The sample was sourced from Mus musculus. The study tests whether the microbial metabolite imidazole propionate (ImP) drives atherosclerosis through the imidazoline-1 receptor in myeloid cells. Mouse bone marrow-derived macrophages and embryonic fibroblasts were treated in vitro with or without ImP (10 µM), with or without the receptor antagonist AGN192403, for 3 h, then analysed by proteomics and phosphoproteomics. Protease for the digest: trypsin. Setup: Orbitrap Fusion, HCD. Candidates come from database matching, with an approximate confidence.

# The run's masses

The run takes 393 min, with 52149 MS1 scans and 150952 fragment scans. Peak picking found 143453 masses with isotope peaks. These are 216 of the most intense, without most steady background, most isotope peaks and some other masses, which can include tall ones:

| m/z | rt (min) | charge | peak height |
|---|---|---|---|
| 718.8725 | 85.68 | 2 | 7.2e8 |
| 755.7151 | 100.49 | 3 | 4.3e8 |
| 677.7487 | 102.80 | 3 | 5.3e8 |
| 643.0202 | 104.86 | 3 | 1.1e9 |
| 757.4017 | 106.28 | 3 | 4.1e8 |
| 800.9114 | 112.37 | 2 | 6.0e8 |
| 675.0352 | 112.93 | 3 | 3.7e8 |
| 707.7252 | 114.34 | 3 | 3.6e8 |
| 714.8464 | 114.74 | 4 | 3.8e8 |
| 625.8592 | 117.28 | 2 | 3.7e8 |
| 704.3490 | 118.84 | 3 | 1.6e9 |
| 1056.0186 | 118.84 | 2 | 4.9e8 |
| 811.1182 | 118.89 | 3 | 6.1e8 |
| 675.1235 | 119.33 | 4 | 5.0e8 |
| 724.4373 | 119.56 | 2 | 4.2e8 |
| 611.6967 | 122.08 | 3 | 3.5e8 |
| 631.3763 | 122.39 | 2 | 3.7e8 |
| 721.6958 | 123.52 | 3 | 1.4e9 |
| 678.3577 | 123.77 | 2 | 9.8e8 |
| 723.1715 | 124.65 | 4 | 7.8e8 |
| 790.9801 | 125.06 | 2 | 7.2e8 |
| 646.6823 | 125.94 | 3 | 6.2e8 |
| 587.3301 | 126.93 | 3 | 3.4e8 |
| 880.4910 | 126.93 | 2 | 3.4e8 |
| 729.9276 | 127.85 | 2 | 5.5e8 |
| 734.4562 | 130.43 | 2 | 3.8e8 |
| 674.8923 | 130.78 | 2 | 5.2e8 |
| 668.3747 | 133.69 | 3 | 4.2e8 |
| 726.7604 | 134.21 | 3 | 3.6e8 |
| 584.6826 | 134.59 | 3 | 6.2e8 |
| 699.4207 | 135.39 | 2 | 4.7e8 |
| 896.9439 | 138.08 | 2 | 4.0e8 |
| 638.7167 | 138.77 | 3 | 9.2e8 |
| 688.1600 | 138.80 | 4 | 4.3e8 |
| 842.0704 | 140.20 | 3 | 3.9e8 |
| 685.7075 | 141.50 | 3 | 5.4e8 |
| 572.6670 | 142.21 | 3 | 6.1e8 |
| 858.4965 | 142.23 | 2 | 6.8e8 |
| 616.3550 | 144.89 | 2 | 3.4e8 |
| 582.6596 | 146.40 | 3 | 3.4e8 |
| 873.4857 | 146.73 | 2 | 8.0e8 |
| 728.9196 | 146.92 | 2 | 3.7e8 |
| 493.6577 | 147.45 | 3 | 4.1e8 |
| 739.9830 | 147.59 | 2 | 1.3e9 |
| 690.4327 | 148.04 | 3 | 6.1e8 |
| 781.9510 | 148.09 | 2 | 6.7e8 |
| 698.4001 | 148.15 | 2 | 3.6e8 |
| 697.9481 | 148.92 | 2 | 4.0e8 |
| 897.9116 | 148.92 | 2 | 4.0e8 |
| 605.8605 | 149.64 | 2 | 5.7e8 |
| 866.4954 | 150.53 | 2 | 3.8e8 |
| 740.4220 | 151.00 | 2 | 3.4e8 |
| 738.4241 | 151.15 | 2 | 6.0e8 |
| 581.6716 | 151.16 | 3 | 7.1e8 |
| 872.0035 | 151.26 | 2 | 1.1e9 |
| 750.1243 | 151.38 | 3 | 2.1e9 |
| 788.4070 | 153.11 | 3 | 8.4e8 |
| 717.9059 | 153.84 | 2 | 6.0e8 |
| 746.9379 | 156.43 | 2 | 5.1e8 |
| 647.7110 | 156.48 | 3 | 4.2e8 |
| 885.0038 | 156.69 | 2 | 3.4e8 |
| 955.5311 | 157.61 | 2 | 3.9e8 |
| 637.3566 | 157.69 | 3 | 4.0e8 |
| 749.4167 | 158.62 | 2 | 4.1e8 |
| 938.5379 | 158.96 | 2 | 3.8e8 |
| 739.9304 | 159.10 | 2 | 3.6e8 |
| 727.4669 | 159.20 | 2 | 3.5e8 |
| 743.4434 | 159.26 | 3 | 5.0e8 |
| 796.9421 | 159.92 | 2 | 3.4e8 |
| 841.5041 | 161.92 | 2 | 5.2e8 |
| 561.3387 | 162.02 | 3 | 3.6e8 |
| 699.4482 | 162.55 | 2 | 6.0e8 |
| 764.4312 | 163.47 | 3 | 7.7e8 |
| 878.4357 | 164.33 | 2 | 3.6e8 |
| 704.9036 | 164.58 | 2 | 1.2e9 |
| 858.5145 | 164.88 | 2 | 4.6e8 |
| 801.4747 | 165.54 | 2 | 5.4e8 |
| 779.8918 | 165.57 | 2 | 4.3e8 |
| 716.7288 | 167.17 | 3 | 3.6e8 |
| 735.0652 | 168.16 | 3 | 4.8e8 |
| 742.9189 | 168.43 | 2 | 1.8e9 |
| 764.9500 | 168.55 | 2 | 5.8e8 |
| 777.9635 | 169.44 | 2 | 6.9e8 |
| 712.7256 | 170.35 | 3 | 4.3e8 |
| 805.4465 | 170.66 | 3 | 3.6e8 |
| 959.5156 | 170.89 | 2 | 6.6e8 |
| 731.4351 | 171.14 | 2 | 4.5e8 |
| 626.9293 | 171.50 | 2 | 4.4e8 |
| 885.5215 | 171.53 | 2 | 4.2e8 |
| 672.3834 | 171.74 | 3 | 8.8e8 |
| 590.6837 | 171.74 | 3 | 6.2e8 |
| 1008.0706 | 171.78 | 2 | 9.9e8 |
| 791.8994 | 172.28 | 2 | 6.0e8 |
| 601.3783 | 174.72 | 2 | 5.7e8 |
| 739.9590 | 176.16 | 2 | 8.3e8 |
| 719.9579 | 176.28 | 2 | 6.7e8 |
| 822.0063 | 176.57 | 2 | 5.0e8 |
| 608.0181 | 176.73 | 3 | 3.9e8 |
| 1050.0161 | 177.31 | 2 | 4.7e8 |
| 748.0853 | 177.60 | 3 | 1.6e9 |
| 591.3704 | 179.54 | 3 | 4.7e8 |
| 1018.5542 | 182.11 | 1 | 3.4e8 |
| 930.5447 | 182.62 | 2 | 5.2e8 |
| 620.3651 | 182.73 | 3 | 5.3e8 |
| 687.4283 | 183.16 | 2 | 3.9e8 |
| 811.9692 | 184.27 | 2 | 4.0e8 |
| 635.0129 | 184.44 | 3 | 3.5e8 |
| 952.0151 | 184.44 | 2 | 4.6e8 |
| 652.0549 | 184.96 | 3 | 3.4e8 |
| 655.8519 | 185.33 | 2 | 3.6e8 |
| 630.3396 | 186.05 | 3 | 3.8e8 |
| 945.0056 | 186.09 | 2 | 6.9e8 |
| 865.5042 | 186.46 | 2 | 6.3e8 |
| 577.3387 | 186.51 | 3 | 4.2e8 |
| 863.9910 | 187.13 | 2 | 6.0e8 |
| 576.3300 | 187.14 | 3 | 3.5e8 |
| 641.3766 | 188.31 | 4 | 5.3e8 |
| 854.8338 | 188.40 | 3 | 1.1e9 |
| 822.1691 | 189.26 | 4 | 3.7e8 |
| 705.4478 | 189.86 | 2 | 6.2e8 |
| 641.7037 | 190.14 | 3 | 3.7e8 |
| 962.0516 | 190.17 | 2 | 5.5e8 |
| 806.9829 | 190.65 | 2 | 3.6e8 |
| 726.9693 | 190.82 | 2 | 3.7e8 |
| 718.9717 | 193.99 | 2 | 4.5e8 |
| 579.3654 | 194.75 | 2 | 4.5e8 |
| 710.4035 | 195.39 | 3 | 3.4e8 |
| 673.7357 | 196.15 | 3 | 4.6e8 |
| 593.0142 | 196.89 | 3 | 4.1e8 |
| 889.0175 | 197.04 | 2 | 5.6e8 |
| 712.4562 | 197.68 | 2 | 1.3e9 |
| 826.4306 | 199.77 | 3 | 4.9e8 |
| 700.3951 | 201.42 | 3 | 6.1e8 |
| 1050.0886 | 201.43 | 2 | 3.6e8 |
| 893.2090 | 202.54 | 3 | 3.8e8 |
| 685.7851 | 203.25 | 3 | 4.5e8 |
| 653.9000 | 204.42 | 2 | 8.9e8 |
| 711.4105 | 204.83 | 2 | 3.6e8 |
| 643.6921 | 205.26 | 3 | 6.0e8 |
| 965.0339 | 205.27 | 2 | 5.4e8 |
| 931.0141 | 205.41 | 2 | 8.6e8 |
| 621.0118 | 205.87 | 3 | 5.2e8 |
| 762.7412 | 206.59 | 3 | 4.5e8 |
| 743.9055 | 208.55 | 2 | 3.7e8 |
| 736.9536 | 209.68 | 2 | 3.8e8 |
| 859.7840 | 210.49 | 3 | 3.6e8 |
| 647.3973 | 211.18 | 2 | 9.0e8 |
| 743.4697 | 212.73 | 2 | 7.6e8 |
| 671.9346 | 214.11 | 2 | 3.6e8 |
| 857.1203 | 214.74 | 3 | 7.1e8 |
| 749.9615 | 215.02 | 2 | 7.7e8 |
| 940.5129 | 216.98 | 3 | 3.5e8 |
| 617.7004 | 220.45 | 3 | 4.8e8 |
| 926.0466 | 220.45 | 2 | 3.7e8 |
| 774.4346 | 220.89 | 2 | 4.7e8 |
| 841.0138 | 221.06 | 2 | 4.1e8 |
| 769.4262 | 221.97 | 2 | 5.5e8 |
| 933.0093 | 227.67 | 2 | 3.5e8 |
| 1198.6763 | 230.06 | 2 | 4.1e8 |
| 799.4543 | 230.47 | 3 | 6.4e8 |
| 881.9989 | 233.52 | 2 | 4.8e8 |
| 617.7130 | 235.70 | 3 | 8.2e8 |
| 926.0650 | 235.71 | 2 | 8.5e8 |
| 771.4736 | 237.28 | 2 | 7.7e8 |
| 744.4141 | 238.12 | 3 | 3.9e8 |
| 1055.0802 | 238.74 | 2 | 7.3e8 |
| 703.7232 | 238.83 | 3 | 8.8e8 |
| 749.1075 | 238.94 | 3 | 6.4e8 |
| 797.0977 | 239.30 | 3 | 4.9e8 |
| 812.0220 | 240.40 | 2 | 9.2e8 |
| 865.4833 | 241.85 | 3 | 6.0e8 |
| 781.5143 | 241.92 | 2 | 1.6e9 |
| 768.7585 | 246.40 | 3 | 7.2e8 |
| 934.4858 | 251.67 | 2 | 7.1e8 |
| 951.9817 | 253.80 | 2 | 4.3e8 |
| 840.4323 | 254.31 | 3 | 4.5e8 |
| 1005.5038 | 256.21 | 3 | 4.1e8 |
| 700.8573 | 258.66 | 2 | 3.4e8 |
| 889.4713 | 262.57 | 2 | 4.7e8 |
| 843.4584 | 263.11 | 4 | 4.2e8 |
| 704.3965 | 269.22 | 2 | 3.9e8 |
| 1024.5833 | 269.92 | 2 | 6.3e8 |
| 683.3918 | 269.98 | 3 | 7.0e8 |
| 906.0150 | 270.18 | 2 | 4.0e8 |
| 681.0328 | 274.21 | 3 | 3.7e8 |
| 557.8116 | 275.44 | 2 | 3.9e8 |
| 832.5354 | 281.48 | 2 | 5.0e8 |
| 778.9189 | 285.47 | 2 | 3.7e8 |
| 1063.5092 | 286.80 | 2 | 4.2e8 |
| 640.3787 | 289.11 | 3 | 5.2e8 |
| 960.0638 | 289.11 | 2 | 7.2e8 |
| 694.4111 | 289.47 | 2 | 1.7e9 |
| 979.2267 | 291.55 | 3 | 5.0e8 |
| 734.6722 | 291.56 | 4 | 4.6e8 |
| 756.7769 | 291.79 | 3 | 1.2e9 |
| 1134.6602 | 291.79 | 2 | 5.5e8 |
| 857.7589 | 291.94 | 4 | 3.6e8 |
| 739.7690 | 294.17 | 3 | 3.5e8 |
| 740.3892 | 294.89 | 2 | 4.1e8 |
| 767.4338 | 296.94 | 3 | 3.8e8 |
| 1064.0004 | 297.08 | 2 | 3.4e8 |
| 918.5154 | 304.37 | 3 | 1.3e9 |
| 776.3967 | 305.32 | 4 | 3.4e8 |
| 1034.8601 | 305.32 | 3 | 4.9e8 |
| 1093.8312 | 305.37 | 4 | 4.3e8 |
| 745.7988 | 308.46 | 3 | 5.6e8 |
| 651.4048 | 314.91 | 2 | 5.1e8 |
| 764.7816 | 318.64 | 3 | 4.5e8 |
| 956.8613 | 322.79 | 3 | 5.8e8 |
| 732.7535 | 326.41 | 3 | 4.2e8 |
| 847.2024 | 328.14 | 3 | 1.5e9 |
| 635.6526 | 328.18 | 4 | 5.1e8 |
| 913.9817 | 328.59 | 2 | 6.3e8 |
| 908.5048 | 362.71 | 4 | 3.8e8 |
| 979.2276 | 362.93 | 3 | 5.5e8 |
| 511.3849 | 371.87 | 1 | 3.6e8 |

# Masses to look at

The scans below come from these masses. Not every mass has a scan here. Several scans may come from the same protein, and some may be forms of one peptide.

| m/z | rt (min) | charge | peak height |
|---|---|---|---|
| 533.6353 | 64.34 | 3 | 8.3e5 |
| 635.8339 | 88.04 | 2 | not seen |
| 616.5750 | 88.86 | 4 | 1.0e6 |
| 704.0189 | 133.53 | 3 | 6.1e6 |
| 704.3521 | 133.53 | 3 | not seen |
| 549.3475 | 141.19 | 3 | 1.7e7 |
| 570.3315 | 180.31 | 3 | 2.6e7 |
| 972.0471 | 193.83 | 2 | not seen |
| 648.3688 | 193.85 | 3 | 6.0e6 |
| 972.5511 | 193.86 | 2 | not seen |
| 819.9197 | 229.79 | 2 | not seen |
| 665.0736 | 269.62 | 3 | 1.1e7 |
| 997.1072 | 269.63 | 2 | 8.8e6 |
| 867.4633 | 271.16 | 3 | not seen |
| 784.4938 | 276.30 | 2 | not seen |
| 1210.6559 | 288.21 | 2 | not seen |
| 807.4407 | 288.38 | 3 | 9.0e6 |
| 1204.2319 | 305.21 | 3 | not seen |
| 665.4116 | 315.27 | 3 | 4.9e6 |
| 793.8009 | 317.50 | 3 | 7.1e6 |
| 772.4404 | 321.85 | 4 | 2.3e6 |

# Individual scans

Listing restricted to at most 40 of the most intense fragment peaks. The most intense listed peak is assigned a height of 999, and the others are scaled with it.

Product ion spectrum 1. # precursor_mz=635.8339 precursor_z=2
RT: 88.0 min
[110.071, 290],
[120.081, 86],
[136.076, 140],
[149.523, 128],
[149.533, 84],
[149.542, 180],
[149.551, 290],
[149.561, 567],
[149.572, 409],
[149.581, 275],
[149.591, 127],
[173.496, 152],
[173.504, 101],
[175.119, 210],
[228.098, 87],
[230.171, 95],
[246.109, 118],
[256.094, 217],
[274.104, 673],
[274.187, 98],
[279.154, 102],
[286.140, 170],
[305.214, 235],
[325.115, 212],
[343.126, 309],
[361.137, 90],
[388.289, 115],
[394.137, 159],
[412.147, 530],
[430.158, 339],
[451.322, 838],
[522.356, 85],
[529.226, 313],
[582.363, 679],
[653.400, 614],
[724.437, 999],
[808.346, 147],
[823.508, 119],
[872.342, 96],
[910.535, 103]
Best hit: [+42.0106]-SGSSSVAAMK[+304.2071] (secure, 99%)
Fragment assignments: 246.109 is a3; 256.094 is b3-H2O; 274.104 is b3; 305.214 is cleaved tag; 343.126 is b4-H2O; 361.137 is b4; 430.158 is b5-H2O; 451.322 is y1; 529.226 is b6-H2O; 582.363 is y2; 653.400 is y3; 724.437 is y4; 823.508 is y5; 910.535 is y6

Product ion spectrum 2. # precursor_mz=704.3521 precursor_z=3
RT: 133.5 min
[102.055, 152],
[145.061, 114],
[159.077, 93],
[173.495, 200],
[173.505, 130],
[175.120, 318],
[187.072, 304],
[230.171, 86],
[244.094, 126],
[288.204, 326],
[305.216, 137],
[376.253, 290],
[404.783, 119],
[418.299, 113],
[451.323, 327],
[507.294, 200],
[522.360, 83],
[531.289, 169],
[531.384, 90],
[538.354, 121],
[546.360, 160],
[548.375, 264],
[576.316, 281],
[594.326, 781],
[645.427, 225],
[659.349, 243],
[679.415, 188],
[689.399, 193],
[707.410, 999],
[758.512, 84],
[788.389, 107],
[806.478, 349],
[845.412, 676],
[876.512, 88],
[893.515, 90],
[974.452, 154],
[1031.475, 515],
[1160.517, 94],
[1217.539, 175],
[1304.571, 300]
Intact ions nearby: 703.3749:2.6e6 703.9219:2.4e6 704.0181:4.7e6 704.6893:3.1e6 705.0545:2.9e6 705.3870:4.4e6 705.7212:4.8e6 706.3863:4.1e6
Best hit: [+304.2071]-AMSLVSGEGEGEQNEIR picked at isotope +1 (secure, 99%)
Fragment assignments: 102.055 is E immonium; 145.061 is int SG; 159.077 is int GE-CO; 175.120 is y1; 187.072 is int GE; 244.094 is int NE; 288.204 is y2; 305.216 is cleaved tag; 376.253 is b1; 507.294 is b2; 531.289 is y4; 576.316 is b3-H2O; 594.326 is b3; 659.349 is y5; 679.415 is a4; 689.399 is b4-H2O; 707.410 is b4; 788.389 is y6; 806.478 is b5; 845.412 is y7; 893.515 is b6; 974.452 is y8; 1031.475 is y9; 1160.517 is y10; 1217.539 is y11; 1304.571 is y12

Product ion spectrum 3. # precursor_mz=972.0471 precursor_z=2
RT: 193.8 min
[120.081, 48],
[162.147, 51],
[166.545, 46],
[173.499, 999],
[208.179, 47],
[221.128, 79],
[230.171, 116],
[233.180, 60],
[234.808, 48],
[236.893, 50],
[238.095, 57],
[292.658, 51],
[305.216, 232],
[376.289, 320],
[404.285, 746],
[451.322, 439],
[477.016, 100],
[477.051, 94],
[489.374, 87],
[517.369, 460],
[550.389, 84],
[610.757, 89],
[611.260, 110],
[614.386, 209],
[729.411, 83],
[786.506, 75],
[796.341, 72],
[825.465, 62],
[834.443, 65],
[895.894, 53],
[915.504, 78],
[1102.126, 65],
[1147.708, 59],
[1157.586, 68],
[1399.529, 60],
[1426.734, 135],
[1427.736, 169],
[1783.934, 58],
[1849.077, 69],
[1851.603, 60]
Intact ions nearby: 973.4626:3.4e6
Best hit: [+304.2071]-VIPTANQWDYK[+304.2071] (secure, 99%)
Fragment assignments: 305.216 is cleaved tag; 376.289 is a1; 404.285 is b1; 451.322 is y1; 489.374 is a2; 517.369 is b2; 614.386 is y2; 729.411 is y3; 786.506 is b5; 1157.586 is y6; 1426.734 is y9; 1427.736 is y9 13C

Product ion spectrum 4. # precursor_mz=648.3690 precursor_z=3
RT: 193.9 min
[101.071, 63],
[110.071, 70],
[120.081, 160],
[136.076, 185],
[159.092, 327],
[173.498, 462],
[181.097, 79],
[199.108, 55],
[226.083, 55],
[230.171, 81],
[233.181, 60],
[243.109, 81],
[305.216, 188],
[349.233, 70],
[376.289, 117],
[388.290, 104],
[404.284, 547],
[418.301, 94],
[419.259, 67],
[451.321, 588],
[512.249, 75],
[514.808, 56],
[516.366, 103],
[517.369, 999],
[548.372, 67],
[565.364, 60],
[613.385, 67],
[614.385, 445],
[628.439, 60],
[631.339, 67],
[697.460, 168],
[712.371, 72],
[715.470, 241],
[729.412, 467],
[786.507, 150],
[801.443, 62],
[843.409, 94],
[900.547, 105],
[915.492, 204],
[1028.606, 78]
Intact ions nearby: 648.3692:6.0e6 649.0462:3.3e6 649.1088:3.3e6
Same neutral mass as scan 3, in a different charge state and at about the same time. The peaks in common include scan 3's b1, b2, b5, y1, y2 and y3.
Best hit: [+304.2071]-VIPTANQWDYK[+304.2071] (secure, 99%)
Fragment assignments: 101.071 is Q immonium; 136.076 is Y immonium; 159.092 is W immonium; 181.097 is int PT-H2O; 199.108 is int PT; 243.109 is int NQ; 305.216 is cleaved tag; 376.289 is a1; 404.284 is b1; 451.321 is y1; 512.249 is int PTANQ; 517.369 is b2; 614.385 is y2; 697.460 is b4-H2O; 715.470 is b4; 729.412 is y3; 786.507 is b5; 900.547 is b6; 915.492 is y4; 1028.606 is b7

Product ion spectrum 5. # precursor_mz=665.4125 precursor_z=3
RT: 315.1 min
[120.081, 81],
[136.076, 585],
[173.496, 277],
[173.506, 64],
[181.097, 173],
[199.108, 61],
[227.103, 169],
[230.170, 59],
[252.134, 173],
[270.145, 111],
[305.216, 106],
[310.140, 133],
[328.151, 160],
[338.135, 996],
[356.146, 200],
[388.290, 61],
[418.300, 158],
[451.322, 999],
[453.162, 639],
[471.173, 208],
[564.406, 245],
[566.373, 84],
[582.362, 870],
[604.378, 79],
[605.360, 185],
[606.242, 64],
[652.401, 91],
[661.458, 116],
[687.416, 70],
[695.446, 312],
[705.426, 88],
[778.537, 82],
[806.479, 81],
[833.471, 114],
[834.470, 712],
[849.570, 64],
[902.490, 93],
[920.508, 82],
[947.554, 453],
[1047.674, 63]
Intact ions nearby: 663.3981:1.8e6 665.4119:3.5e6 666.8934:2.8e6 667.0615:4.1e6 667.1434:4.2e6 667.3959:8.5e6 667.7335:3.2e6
Best hit: [+304.2071]-LWTEIPTAITIK[+304.2071] (secure, 99%)
Fragment assignments: 252.134 is int PTA-H2O; 270.145 is int PTA; 305.216 is cleaved tag; 418.300 is b1; 451.322 is y1; 564.406 is y2; 604.378 is b2; 687.416 is b3-H2O; 705.426 is b3; 778.537 is y4; 806.479 is a4; 834.470 is b4; 849.570 is y5; 947.554 is b5; 1047.674 is y7

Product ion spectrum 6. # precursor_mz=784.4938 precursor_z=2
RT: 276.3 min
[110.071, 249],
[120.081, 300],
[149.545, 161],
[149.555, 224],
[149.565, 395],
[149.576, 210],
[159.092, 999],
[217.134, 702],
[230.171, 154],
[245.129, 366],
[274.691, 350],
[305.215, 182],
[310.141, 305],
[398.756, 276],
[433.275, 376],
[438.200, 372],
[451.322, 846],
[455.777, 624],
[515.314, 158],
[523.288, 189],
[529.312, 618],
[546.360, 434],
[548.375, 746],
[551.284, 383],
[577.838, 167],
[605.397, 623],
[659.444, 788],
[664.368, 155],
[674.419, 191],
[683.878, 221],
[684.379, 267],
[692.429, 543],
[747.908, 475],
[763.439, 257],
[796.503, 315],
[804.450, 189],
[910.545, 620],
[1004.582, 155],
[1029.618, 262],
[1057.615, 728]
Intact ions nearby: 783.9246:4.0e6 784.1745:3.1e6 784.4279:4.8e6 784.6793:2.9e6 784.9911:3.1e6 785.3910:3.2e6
Best hit: [+304.2071]-MDLVLQLK[+304.2071] (probable, 90%)
Fragment assignments: 305.215 is cleaved tag; 451.322 is y1; 523.288 is a2; 551.284 is b2; 664.368 is b3; 763.439 is b4; 1004.582 is b6
Probably co-isolated: [+304.2071]-QLLHNFPPDQLTSSGAPFWSGPK[+304.2071] (4+, m/z 783.93): 546.360 is b2; 548.375 is y2; 605.397 is y3; 659.444 is b3; 692.429 is y4; 796.503 is b4; 910.545 is b5; 1057.615 is b6

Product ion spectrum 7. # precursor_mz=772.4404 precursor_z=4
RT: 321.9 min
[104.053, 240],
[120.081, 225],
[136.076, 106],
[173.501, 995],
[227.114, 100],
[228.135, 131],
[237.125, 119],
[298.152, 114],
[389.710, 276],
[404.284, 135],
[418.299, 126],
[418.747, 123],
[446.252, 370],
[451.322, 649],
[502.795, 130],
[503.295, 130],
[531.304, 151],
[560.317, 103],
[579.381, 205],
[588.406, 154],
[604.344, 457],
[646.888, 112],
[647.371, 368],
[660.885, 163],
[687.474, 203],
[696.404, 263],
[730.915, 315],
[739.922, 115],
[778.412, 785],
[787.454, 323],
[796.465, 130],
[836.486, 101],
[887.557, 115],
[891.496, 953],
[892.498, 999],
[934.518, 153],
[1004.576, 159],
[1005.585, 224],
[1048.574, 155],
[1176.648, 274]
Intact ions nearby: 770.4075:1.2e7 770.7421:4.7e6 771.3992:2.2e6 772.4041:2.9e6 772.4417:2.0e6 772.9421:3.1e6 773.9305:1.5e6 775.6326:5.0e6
Best hit: [+304.2071]-LVAVPHGNDIASLFELDPTTLQK[+304.2071] (secure, 99%)
Fragment assignments: 120.081 is F immonium; 418.299 is b1; 451.322 is y1; 579.381 is y2; 588.406 is b3; 604.344 is b9++; 660.885 is b10++; 687.474 is b4; 696.404 is b11++; 730.915 is b12-H2O++; 739.922 is b12++; 787.454 is b13-H2O++; 796.465 is b13++; 934.518 is b15++; 1048.574 is b17++

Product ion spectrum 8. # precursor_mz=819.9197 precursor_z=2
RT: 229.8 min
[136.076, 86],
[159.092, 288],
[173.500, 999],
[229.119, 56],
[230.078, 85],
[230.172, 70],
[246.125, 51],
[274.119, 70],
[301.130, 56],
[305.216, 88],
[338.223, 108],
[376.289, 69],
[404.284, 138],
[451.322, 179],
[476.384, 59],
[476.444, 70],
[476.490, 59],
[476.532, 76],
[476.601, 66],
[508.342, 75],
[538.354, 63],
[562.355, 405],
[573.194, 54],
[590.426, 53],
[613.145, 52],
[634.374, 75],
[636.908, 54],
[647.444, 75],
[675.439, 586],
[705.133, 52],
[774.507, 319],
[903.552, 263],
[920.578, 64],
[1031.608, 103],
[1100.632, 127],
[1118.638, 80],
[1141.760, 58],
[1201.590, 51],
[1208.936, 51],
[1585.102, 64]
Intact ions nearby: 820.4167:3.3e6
Best hit: [+304.2071]-VSAIVEQSWNDS (secure, 99%)
Fragment assignments: 159.092 is W immonium; 229.119 is int VE; 230.078 is int ND; 246.125 is int SW-CO; 274.119 is int SW; 301.130 is int WN; 305.216 is cleaved tag; 376.289 is a1; 404.284 is b1; 562.355 is b3; 647.444 is a4; 675.439 is b4; 774.507 is b5; 903.552 is b6; 1031.608 is b7; 1100.632 is b8-H2O; 1118.638 is b8

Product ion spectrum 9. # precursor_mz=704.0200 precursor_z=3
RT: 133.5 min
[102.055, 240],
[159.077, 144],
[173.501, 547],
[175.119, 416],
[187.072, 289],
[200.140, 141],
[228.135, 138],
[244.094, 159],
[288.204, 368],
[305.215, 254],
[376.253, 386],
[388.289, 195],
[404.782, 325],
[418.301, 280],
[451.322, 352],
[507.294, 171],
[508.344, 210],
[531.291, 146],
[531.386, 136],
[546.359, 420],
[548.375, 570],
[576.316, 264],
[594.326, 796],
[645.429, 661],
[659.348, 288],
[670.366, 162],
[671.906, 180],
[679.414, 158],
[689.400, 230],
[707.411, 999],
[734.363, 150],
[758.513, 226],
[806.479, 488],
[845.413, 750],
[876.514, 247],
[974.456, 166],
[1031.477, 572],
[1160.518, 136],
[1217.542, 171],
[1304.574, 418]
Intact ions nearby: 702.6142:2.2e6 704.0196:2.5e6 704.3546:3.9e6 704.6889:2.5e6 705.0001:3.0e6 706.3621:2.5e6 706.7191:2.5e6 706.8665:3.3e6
Best hit: [+304.2071]-AMSLVSGEGEGEQNEIR (secure, 99%)
Fragment assignments: 102.055 is E immonium; 159.077 is int GE-CO; 175.119 is y1; 187.072 is int GE; 244.094 is int NE; 288.204 is y2; 305.215 is cleaved tag; 376.253 is b1; 507.294 is b2; 531.291 is y4; 576.316 is b3-H2O; 594.326 is b3; 659.348 is y5; 679.414 is a4; 689.400 is b4-H2O; 707.411 is b4; 806.479 is b5; 845.413 is y7; 974.456 is y8; 1031.477 is y9; 1160.518 is y10; 1217.542 is y11; 1304.574 is y12

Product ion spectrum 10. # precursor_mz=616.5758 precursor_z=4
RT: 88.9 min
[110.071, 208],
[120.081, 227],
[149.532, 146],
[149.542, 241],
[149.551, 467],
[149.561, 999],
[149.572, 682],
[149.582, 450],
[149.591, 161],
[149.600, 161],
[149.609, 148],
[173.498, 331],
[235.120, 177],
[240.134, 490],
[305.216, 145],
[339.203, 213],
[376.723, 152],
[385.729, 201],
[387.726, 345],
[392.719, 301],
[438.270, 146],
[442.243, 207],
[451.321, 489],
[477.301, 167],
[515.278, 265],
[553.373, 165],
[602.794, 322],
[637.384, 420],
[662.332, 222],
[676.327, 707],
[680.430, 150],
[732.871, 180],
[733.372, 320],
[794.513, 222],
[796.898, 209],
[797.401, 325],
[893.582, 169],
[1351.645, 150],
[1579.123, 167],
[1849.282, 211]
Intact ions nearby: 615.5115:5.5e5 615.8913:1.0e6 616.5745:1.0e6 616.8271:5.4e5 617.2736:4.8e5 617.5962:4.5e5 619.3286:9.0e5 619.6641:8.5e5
Best hit: [+304.2071]-ERPSDEEGFLQPHGEK[+304.2071] (probable, 90%)
Fragment assignments: 110.071 is H immonium; 120.081 is F immonium; 305.216 is cleaved tag; 339.203 is int LQP; 387.726 is b4++; 451.321 is y1; 602.794 is b8++; 637.384 is y3; 676.327 is b9++; 732.871 is b10++; 733.372 is b10++ 13C; 796.898 is b11++; 797.401 is b11++ 13C; 1351.645 is b9

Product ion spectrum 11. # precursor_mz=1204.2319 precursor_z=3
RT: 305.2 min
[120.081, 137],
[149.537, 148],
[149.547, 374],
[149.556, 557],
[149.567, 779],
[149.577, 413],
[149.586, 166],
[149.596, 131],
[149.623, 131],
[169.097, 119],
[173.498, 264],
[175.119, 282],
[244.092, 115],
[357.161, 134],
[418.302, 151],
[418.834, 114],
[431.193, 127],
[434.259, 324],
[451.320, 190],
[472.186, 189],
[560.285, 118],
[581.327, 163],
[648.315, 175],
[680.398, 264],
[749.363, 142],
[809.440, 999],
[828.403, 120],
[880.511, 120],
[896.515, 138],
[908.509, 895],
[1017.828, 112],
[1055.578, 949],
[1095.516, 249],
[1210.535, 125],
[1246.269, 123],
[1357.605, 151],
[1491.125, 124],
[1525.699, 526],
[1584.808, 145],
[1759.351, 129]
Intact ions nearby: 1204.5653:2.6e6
Best hit: [+304.2071]-EFVEVFPMQDSGADGTAPAFDSSTATMNLDR (probable, 90%)
Fragment assignments: 120.081 is F immonium; 169.097 is int AP; 175.119 is y1; 244.092 is int QD; 357.161 is int PMQ; 431.193 is int PAFD; 434.259 is b1; 472.186 is int PMQD; 581.327 is b2; 648.315 is y5; 680.398 is b3; 749.363 is y6; 809.440 is b4; 880.511 is a5; 908.509 is b5; 1055.578 is b6; 1095.516 is y10; 1210.535 is y11; 1357.605 is y12; 1525.699 is y14

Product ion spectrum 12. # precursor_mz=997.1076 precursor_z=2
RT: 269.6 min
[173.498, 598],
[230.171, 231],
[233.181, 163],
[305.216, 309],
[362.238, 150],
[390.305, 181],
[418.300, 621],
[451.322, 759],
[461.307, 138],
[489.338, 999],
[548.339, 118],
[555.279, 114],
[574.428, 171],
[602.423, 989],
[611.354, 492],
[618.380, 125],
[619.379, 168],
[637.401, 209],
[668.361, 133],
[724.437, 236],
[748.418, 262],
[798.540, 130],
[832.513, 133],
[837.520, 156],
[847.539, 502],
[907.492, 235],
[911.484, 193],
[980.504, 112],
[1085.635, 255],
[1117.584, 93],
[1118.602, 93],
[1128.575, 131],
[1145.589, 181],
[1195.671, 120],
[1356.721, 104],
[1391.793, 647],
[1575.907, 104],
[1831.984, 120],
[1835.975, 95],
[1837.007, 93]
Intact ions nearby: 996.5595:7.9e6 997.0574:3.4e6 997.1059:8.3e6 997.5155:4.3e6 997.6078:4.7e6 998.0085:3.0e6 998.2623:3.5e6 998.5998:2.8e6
Best hit: [+304.2071]-IAIPVTQELIC[+57.0215]K[+304.2071] (secure, 99%)
Fragment assignments: 305.216 is cleaved tag; 390.305 is a1; 418.300 is b1; 451.322 is y1; 489.338 is b2; 555.279 is int PVTQE; 574.428 is a3; 602.423 is b3; 611.354 is y2; 668.361 is int PVTQEL; 724.437 is y3; 798.540 is b5; 837.520 is y4; 1195.671 is y7; 1391.793 is y9; 1575.907 is y11

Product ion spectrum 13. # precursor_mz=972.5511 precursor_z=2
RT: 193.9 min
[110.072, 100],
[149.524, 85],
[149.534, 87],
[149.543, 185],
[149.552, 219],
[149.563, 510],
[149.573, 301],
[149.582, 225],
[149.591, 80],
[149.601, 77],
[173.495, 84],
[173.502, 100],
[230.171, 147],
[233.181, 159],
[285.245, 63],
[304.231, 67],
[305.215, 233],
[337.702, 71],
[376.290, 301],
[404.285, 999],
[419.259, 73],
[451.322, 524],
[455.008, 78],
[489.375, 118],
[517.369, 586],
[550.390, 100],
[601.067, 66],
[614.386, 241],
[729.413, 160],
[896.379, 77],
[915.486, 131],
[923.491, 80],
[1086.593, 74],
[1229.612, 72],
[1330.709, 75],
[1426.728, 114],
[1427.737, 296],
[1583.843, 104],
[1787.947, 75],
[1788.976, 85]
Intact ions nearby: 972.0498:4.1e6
Best hit: [+304.2071]-VIPTANQWDYK[+304.2071] picked at isotope +1 (favoured, 70%); alternatively [+304.2071]-VIPTAN[+0.9840]QWDYK[+304.2071] (outside chance, 15%); alternatively [+304.2071]-VIPTANQ[+0.9840]WDYK[+304.2071] (outside chance, 10%)
Fragment assignments for the leading candidate: 305.215 is cleaved tag; 376.290 is a1; 404.285 is b1; 451.322 is y1; 489.375 is a2; 517.369 is b2; 614.386 is y2; 729.413 is y3; 915.486 is y4; 1426.728 is y9; 1427.737 is y9 13C

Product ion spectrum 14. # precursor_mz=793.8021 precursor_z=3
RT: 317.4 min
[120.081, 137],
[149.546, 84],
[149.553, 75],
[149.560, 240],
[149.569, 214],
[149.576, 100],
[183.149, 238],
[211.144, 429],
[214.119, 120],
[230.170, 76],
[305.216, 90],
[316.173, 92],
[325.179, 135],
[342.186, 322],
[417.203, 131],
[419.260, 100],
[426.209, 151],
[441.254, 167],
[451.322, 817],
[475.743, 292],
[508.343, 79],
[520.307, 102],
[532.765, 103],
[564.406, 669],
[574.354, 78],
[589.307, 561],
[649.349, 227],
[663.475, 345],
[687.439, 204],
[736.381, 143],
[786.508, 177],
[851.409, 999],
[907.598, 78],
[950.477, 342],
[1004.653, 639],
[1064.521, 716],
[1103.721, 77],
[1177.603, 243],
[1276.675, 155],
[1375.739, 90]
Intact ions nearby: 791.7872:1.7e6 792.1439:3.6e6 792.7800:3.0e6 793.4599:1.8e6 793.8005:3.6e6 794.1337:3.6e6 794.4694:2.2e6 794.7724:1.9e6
Best hit: [+304.2071]-NTESDVNLVVPLMVIK[+304.2071] (secure, 99%)
Fragment assignments: 183.149 is int PL-CO; 211.144 is int PL; 214.119 is int VN; 305.216 is cleaved tag; 342.186 is int PLM; 419.260 is b1; 441.254 is int VPLM; 451.322 is y1; 520.307 is b2; 564.406 is y2; 649.349 is b3; 663.475 is y3; 736.381 is b4; 851.409 is b5; 907.598 is y5; 950.477 is b6; 1004.653 is y6; 1064.521 is b7; 1103.721 is y7; 1177.603 is b8; 1276.675 is b9; 1375.739 is b10

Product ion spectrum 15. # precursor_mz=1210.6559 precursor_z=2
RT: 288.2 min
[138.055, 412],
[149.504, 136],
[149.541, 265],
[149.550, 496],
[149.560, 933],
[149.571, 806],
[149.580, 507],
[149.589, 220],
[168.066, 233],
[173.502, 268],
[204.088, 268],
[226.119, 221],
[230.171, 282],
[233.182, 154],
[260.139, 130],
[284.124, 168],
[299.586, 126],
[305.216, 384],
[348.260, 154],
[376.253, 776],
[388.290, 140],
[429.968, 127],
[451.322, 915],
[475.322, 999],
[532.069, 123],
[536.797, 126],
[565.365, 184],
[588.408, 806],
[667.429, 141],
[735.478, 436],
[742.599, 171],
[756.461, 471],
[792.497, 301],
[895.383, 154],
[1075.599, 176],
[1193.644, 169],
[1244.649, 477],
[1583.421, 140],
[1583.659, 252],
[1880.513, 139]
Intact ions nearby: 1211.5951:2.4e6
Best hit: [+304.2071]-AVIFGPEGTPFEDGTFK[+304.2071] (secure, 99%)
Fragment assignments: 284.124 is int GPE; 305.216 is cleaved tag; 348.260 is a1; 376.253 is b1; 451.322 is y1; 475.322 is b2; 588.408 is b3; 735.478 is b4; 756.461 is y4; 792.497 is b5; 1244.649 is y8

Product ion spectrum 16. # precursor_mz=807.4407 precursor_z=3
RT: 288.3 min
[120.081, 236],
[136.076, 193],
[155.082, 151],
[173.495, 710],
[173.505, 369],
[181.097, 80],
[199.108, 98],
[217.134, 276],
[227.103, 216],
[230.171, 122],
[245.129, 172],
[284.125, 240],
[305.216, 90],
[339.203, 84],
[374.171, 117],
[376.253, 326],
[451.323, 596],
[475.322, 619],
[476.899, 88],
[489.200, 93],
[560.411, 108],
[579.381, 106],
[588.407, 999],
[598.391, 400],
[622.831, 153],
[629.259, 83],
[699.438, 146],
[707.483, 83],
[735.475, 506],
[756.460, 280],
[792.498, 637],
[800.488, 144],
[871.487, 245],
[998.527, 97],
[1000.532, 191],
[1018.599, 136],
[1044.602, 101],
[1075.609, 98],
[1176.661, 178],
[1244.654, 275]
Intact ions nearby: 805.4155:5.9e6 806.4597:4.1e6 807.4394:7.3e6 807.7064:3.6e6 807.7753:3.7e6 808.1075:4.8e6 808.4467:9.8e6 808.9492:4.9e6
The same neutral mass as scan 15, at another charge and at about the same time. Recurring here: scan 15's b1, b2, b3, b4, b5, y1, y4 and y8.
Best hit: [+304.2071]-AVIFGPEGTPFEDGTFK[+304.2071] (secure, 99%)
Fragment assignments: 120.081 is F immonium; 155.082 is int GP; 181.097 is int TP-H2O; 199.108 is int TP; 217.134 is int PF-CO; 227.103 is int PE; 245.129 is int PF; 284.125 is int GPE; 305.216 is cleaved tag; 374.171 is int PFE; 376.253 is b1; 451.323 is y1; 475.322 is b2; 489.200 is int PFED; 560.411 is a3; 588.407 is b3; 598.391 is y2; 622.831 is y8++; 699.438 is y3; 707.483 is a4; 735.475 is b4; 756.460 is y4; 792.498 is b5; 871.487 is y5; 1000.532 is y6; 1018.599 is b7; 1075.609 is b8; 1176.661 is b9; 1244.654 is y8

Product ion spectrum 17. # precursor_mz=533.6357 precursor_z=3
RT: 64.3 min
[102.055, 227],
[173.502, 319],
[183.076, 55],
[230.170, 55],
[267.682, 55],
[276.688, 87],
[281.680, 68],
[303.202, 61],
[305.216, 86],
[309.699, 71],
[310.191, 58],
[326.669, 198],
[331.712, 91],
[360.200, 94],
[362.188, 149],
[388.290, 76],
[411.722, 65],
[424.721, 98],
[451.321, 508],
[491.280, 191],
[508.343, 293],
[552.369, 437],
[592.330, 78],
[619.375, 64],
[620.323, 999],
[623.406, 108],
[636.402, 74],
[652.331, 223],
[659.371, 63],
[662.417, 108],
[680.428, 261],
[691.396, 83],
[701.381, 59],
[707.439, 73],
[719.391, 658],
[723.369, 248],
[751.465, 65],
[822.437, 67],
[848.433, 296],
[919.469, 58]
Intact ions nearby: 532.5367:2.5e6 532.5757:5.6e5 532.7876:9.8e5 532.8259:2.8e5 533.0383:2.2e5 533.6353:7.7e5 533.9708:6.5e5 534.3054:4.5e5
Best hit: [+304.2071]-GEEVEAGATK[+304.2071] (secure, 99%)
Fragment assignments: 102.055 is E immonium; 267.682 is y2-H2O++; 276.688 is y2++; 303.202 is y3-H2O++; 305.216 is cleaved tag; 331.712 is y4-H2O++; 451.321 is y1; 491.280 is b2; 552.369 is y2; 592.330 is a3; 620.323 is b3; 623.406 is y3; 662.417 is y4-H2O; 680.428 is y4; 691.396 is a4; 701.381 is b4-H2O; 719.391 is b4; 751.465 is y5; 848.433 is b5; 919.469 is b6

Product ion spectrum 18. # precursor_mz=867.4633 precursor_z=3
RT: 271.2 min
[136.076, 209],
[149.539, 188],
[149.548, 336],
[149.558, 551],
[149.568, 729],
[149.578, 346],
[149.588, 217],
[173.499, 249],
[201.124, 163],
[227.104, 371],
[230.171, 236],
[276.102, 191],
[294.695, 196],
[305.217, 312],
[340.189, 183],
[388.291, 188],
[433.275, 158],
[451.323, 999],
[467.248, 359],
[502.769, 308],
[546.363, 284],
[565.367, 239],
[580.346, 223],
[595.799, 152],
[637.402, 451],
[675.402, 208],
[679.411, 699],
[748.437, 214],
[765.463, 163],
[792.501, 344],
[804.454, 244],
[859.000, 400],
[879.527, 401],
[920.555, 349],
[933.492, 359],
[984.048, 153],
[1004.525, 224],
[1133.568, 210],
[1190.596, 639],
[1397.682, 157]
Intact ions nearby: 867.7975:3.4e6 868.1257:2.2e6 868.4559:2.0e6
Best hit: [+304.2071]-IQEEEAEGISSMLSLNNK[+304.2071] (secure, 99%)
Fragment assignments: 305.217 is cleaved tag; 451.323 is y1; 546.363 is b2; 565.367 is y2; 675.402 is b3; 679.411 is y3; 792.501 is y4; 804.454 is b4; 879.527 is y5; 933.492 is b5; 1004.525 is b6; 1133.568 is b7; 1190.596 is b8

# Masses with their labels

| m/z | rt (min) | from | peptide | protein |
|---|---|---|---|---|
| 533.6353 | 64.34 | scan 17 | [+304.2071]-GEEVEAGATK[+304.2071] | Itpr3 |
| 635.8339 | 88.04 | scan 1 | [+42.0106]-SGSSSVAAMK[+304.2071] | Gng5 |
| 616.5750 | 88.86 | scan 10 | [+304.2071]-ERPSDEEGFLQPHGEK[+304.2071] | Itpr3 |
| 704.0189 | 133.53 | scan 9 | [+304.2071]-AMSLVSGEGEGEQNEIR | Itpr3 |
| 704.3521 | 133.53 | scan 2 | [+304.2071]-AMSLVSGEGEGEQNEIR picked at isotope +1 | Itpr3 |
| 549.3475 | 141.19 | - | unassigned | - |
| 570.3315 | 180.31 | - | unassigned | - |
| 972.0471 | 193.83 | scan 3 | [+304.2071]-VIPTANQWDYK[+304.2071] | Itpr3 |
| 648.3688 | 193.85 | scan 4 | [+304.2071]-VIPTANQWDYK[+304.2071] | Itpr3 |
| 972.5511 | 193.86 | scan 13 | [+304.2071]-VIPTANQWDYK[+304.2071] picked at isotope +1 (uncertain) | Itpr3 |
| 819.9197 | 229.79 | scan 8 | [+304.2071]-VSAIVEQSWNDS | Ube2b |
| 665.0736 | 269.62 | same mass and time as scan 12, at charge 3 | [+304.2071]-IAIPVTQELIC[+57.0215]K[+304.2071] | Itpr3 |
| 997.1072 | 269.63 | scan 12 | [+304.2071]-IAIPVTQELIC[+57.0215]K[+304.2071] | Itpr3 |
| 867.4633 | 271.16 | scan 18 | [+304.2071]-IQEEEAEGISSMLSLNNK[+304.2071] | Itpr3 |
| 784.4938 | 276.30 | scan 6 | [+304.2071]-MDLVLQLK[+304.2071] | Itpr3 (or a close relative) |
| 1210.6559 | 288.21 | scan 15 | [+304.2071]-AVIFGPEGTPFEDGTFK[+304.2071] | Ube2b (or a close relative) |
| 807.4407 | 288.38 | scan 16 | [+304.2071]-AVIFGPEGTPFEDGTFK[+304.2071] | Ube2b (or a close relative) |
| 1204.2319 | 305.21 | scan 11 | [+304.2071]-EFVEVFPMQDSGADGTAPAFDSSTATMNLDR | Itpr3 |
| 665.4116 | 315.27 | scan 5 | [+304.2071]-LWTEIPTAITIK[+304.2071] | Itpr3 |
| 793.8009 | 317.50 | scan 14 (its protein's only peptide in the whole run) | [+304.2071]-NTESDVNLVVPLMVIK[+304.2071] | Cmtr1 (rests on one peptide) |
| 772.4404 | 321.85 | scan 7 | [+304.2071]-LVAVPHGNDIASLFELDPTTLQK[+304.2071] | Itpr3 |

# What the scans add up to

- Scans 2, 3, 4, 5, 6, 7, 9, 10, 11, 12, 13, 17 and 18: 10 peptides of Inositol 1,4,5-trisphosphate-gated calcium channel ITPR3 (Itpr3, P70227). These scans cover residues 354-376, 643-654, 802-813, 997-1027, 1136-1145, 1149-1164, 1579-1589, 1985-1992, 2076-2093 and 2606-2622 of its 2670 residues. 1 of the peptides could also come from a close relative.
- Scans 8, 15 and 16: 2 peptides of Ubiquitin-conjugating enzyme E2 B (Ube2b, P63147). These scans cover residues 38-54 and 141-152 of its 152 residues. 1 of the peptides could also come from a close relative.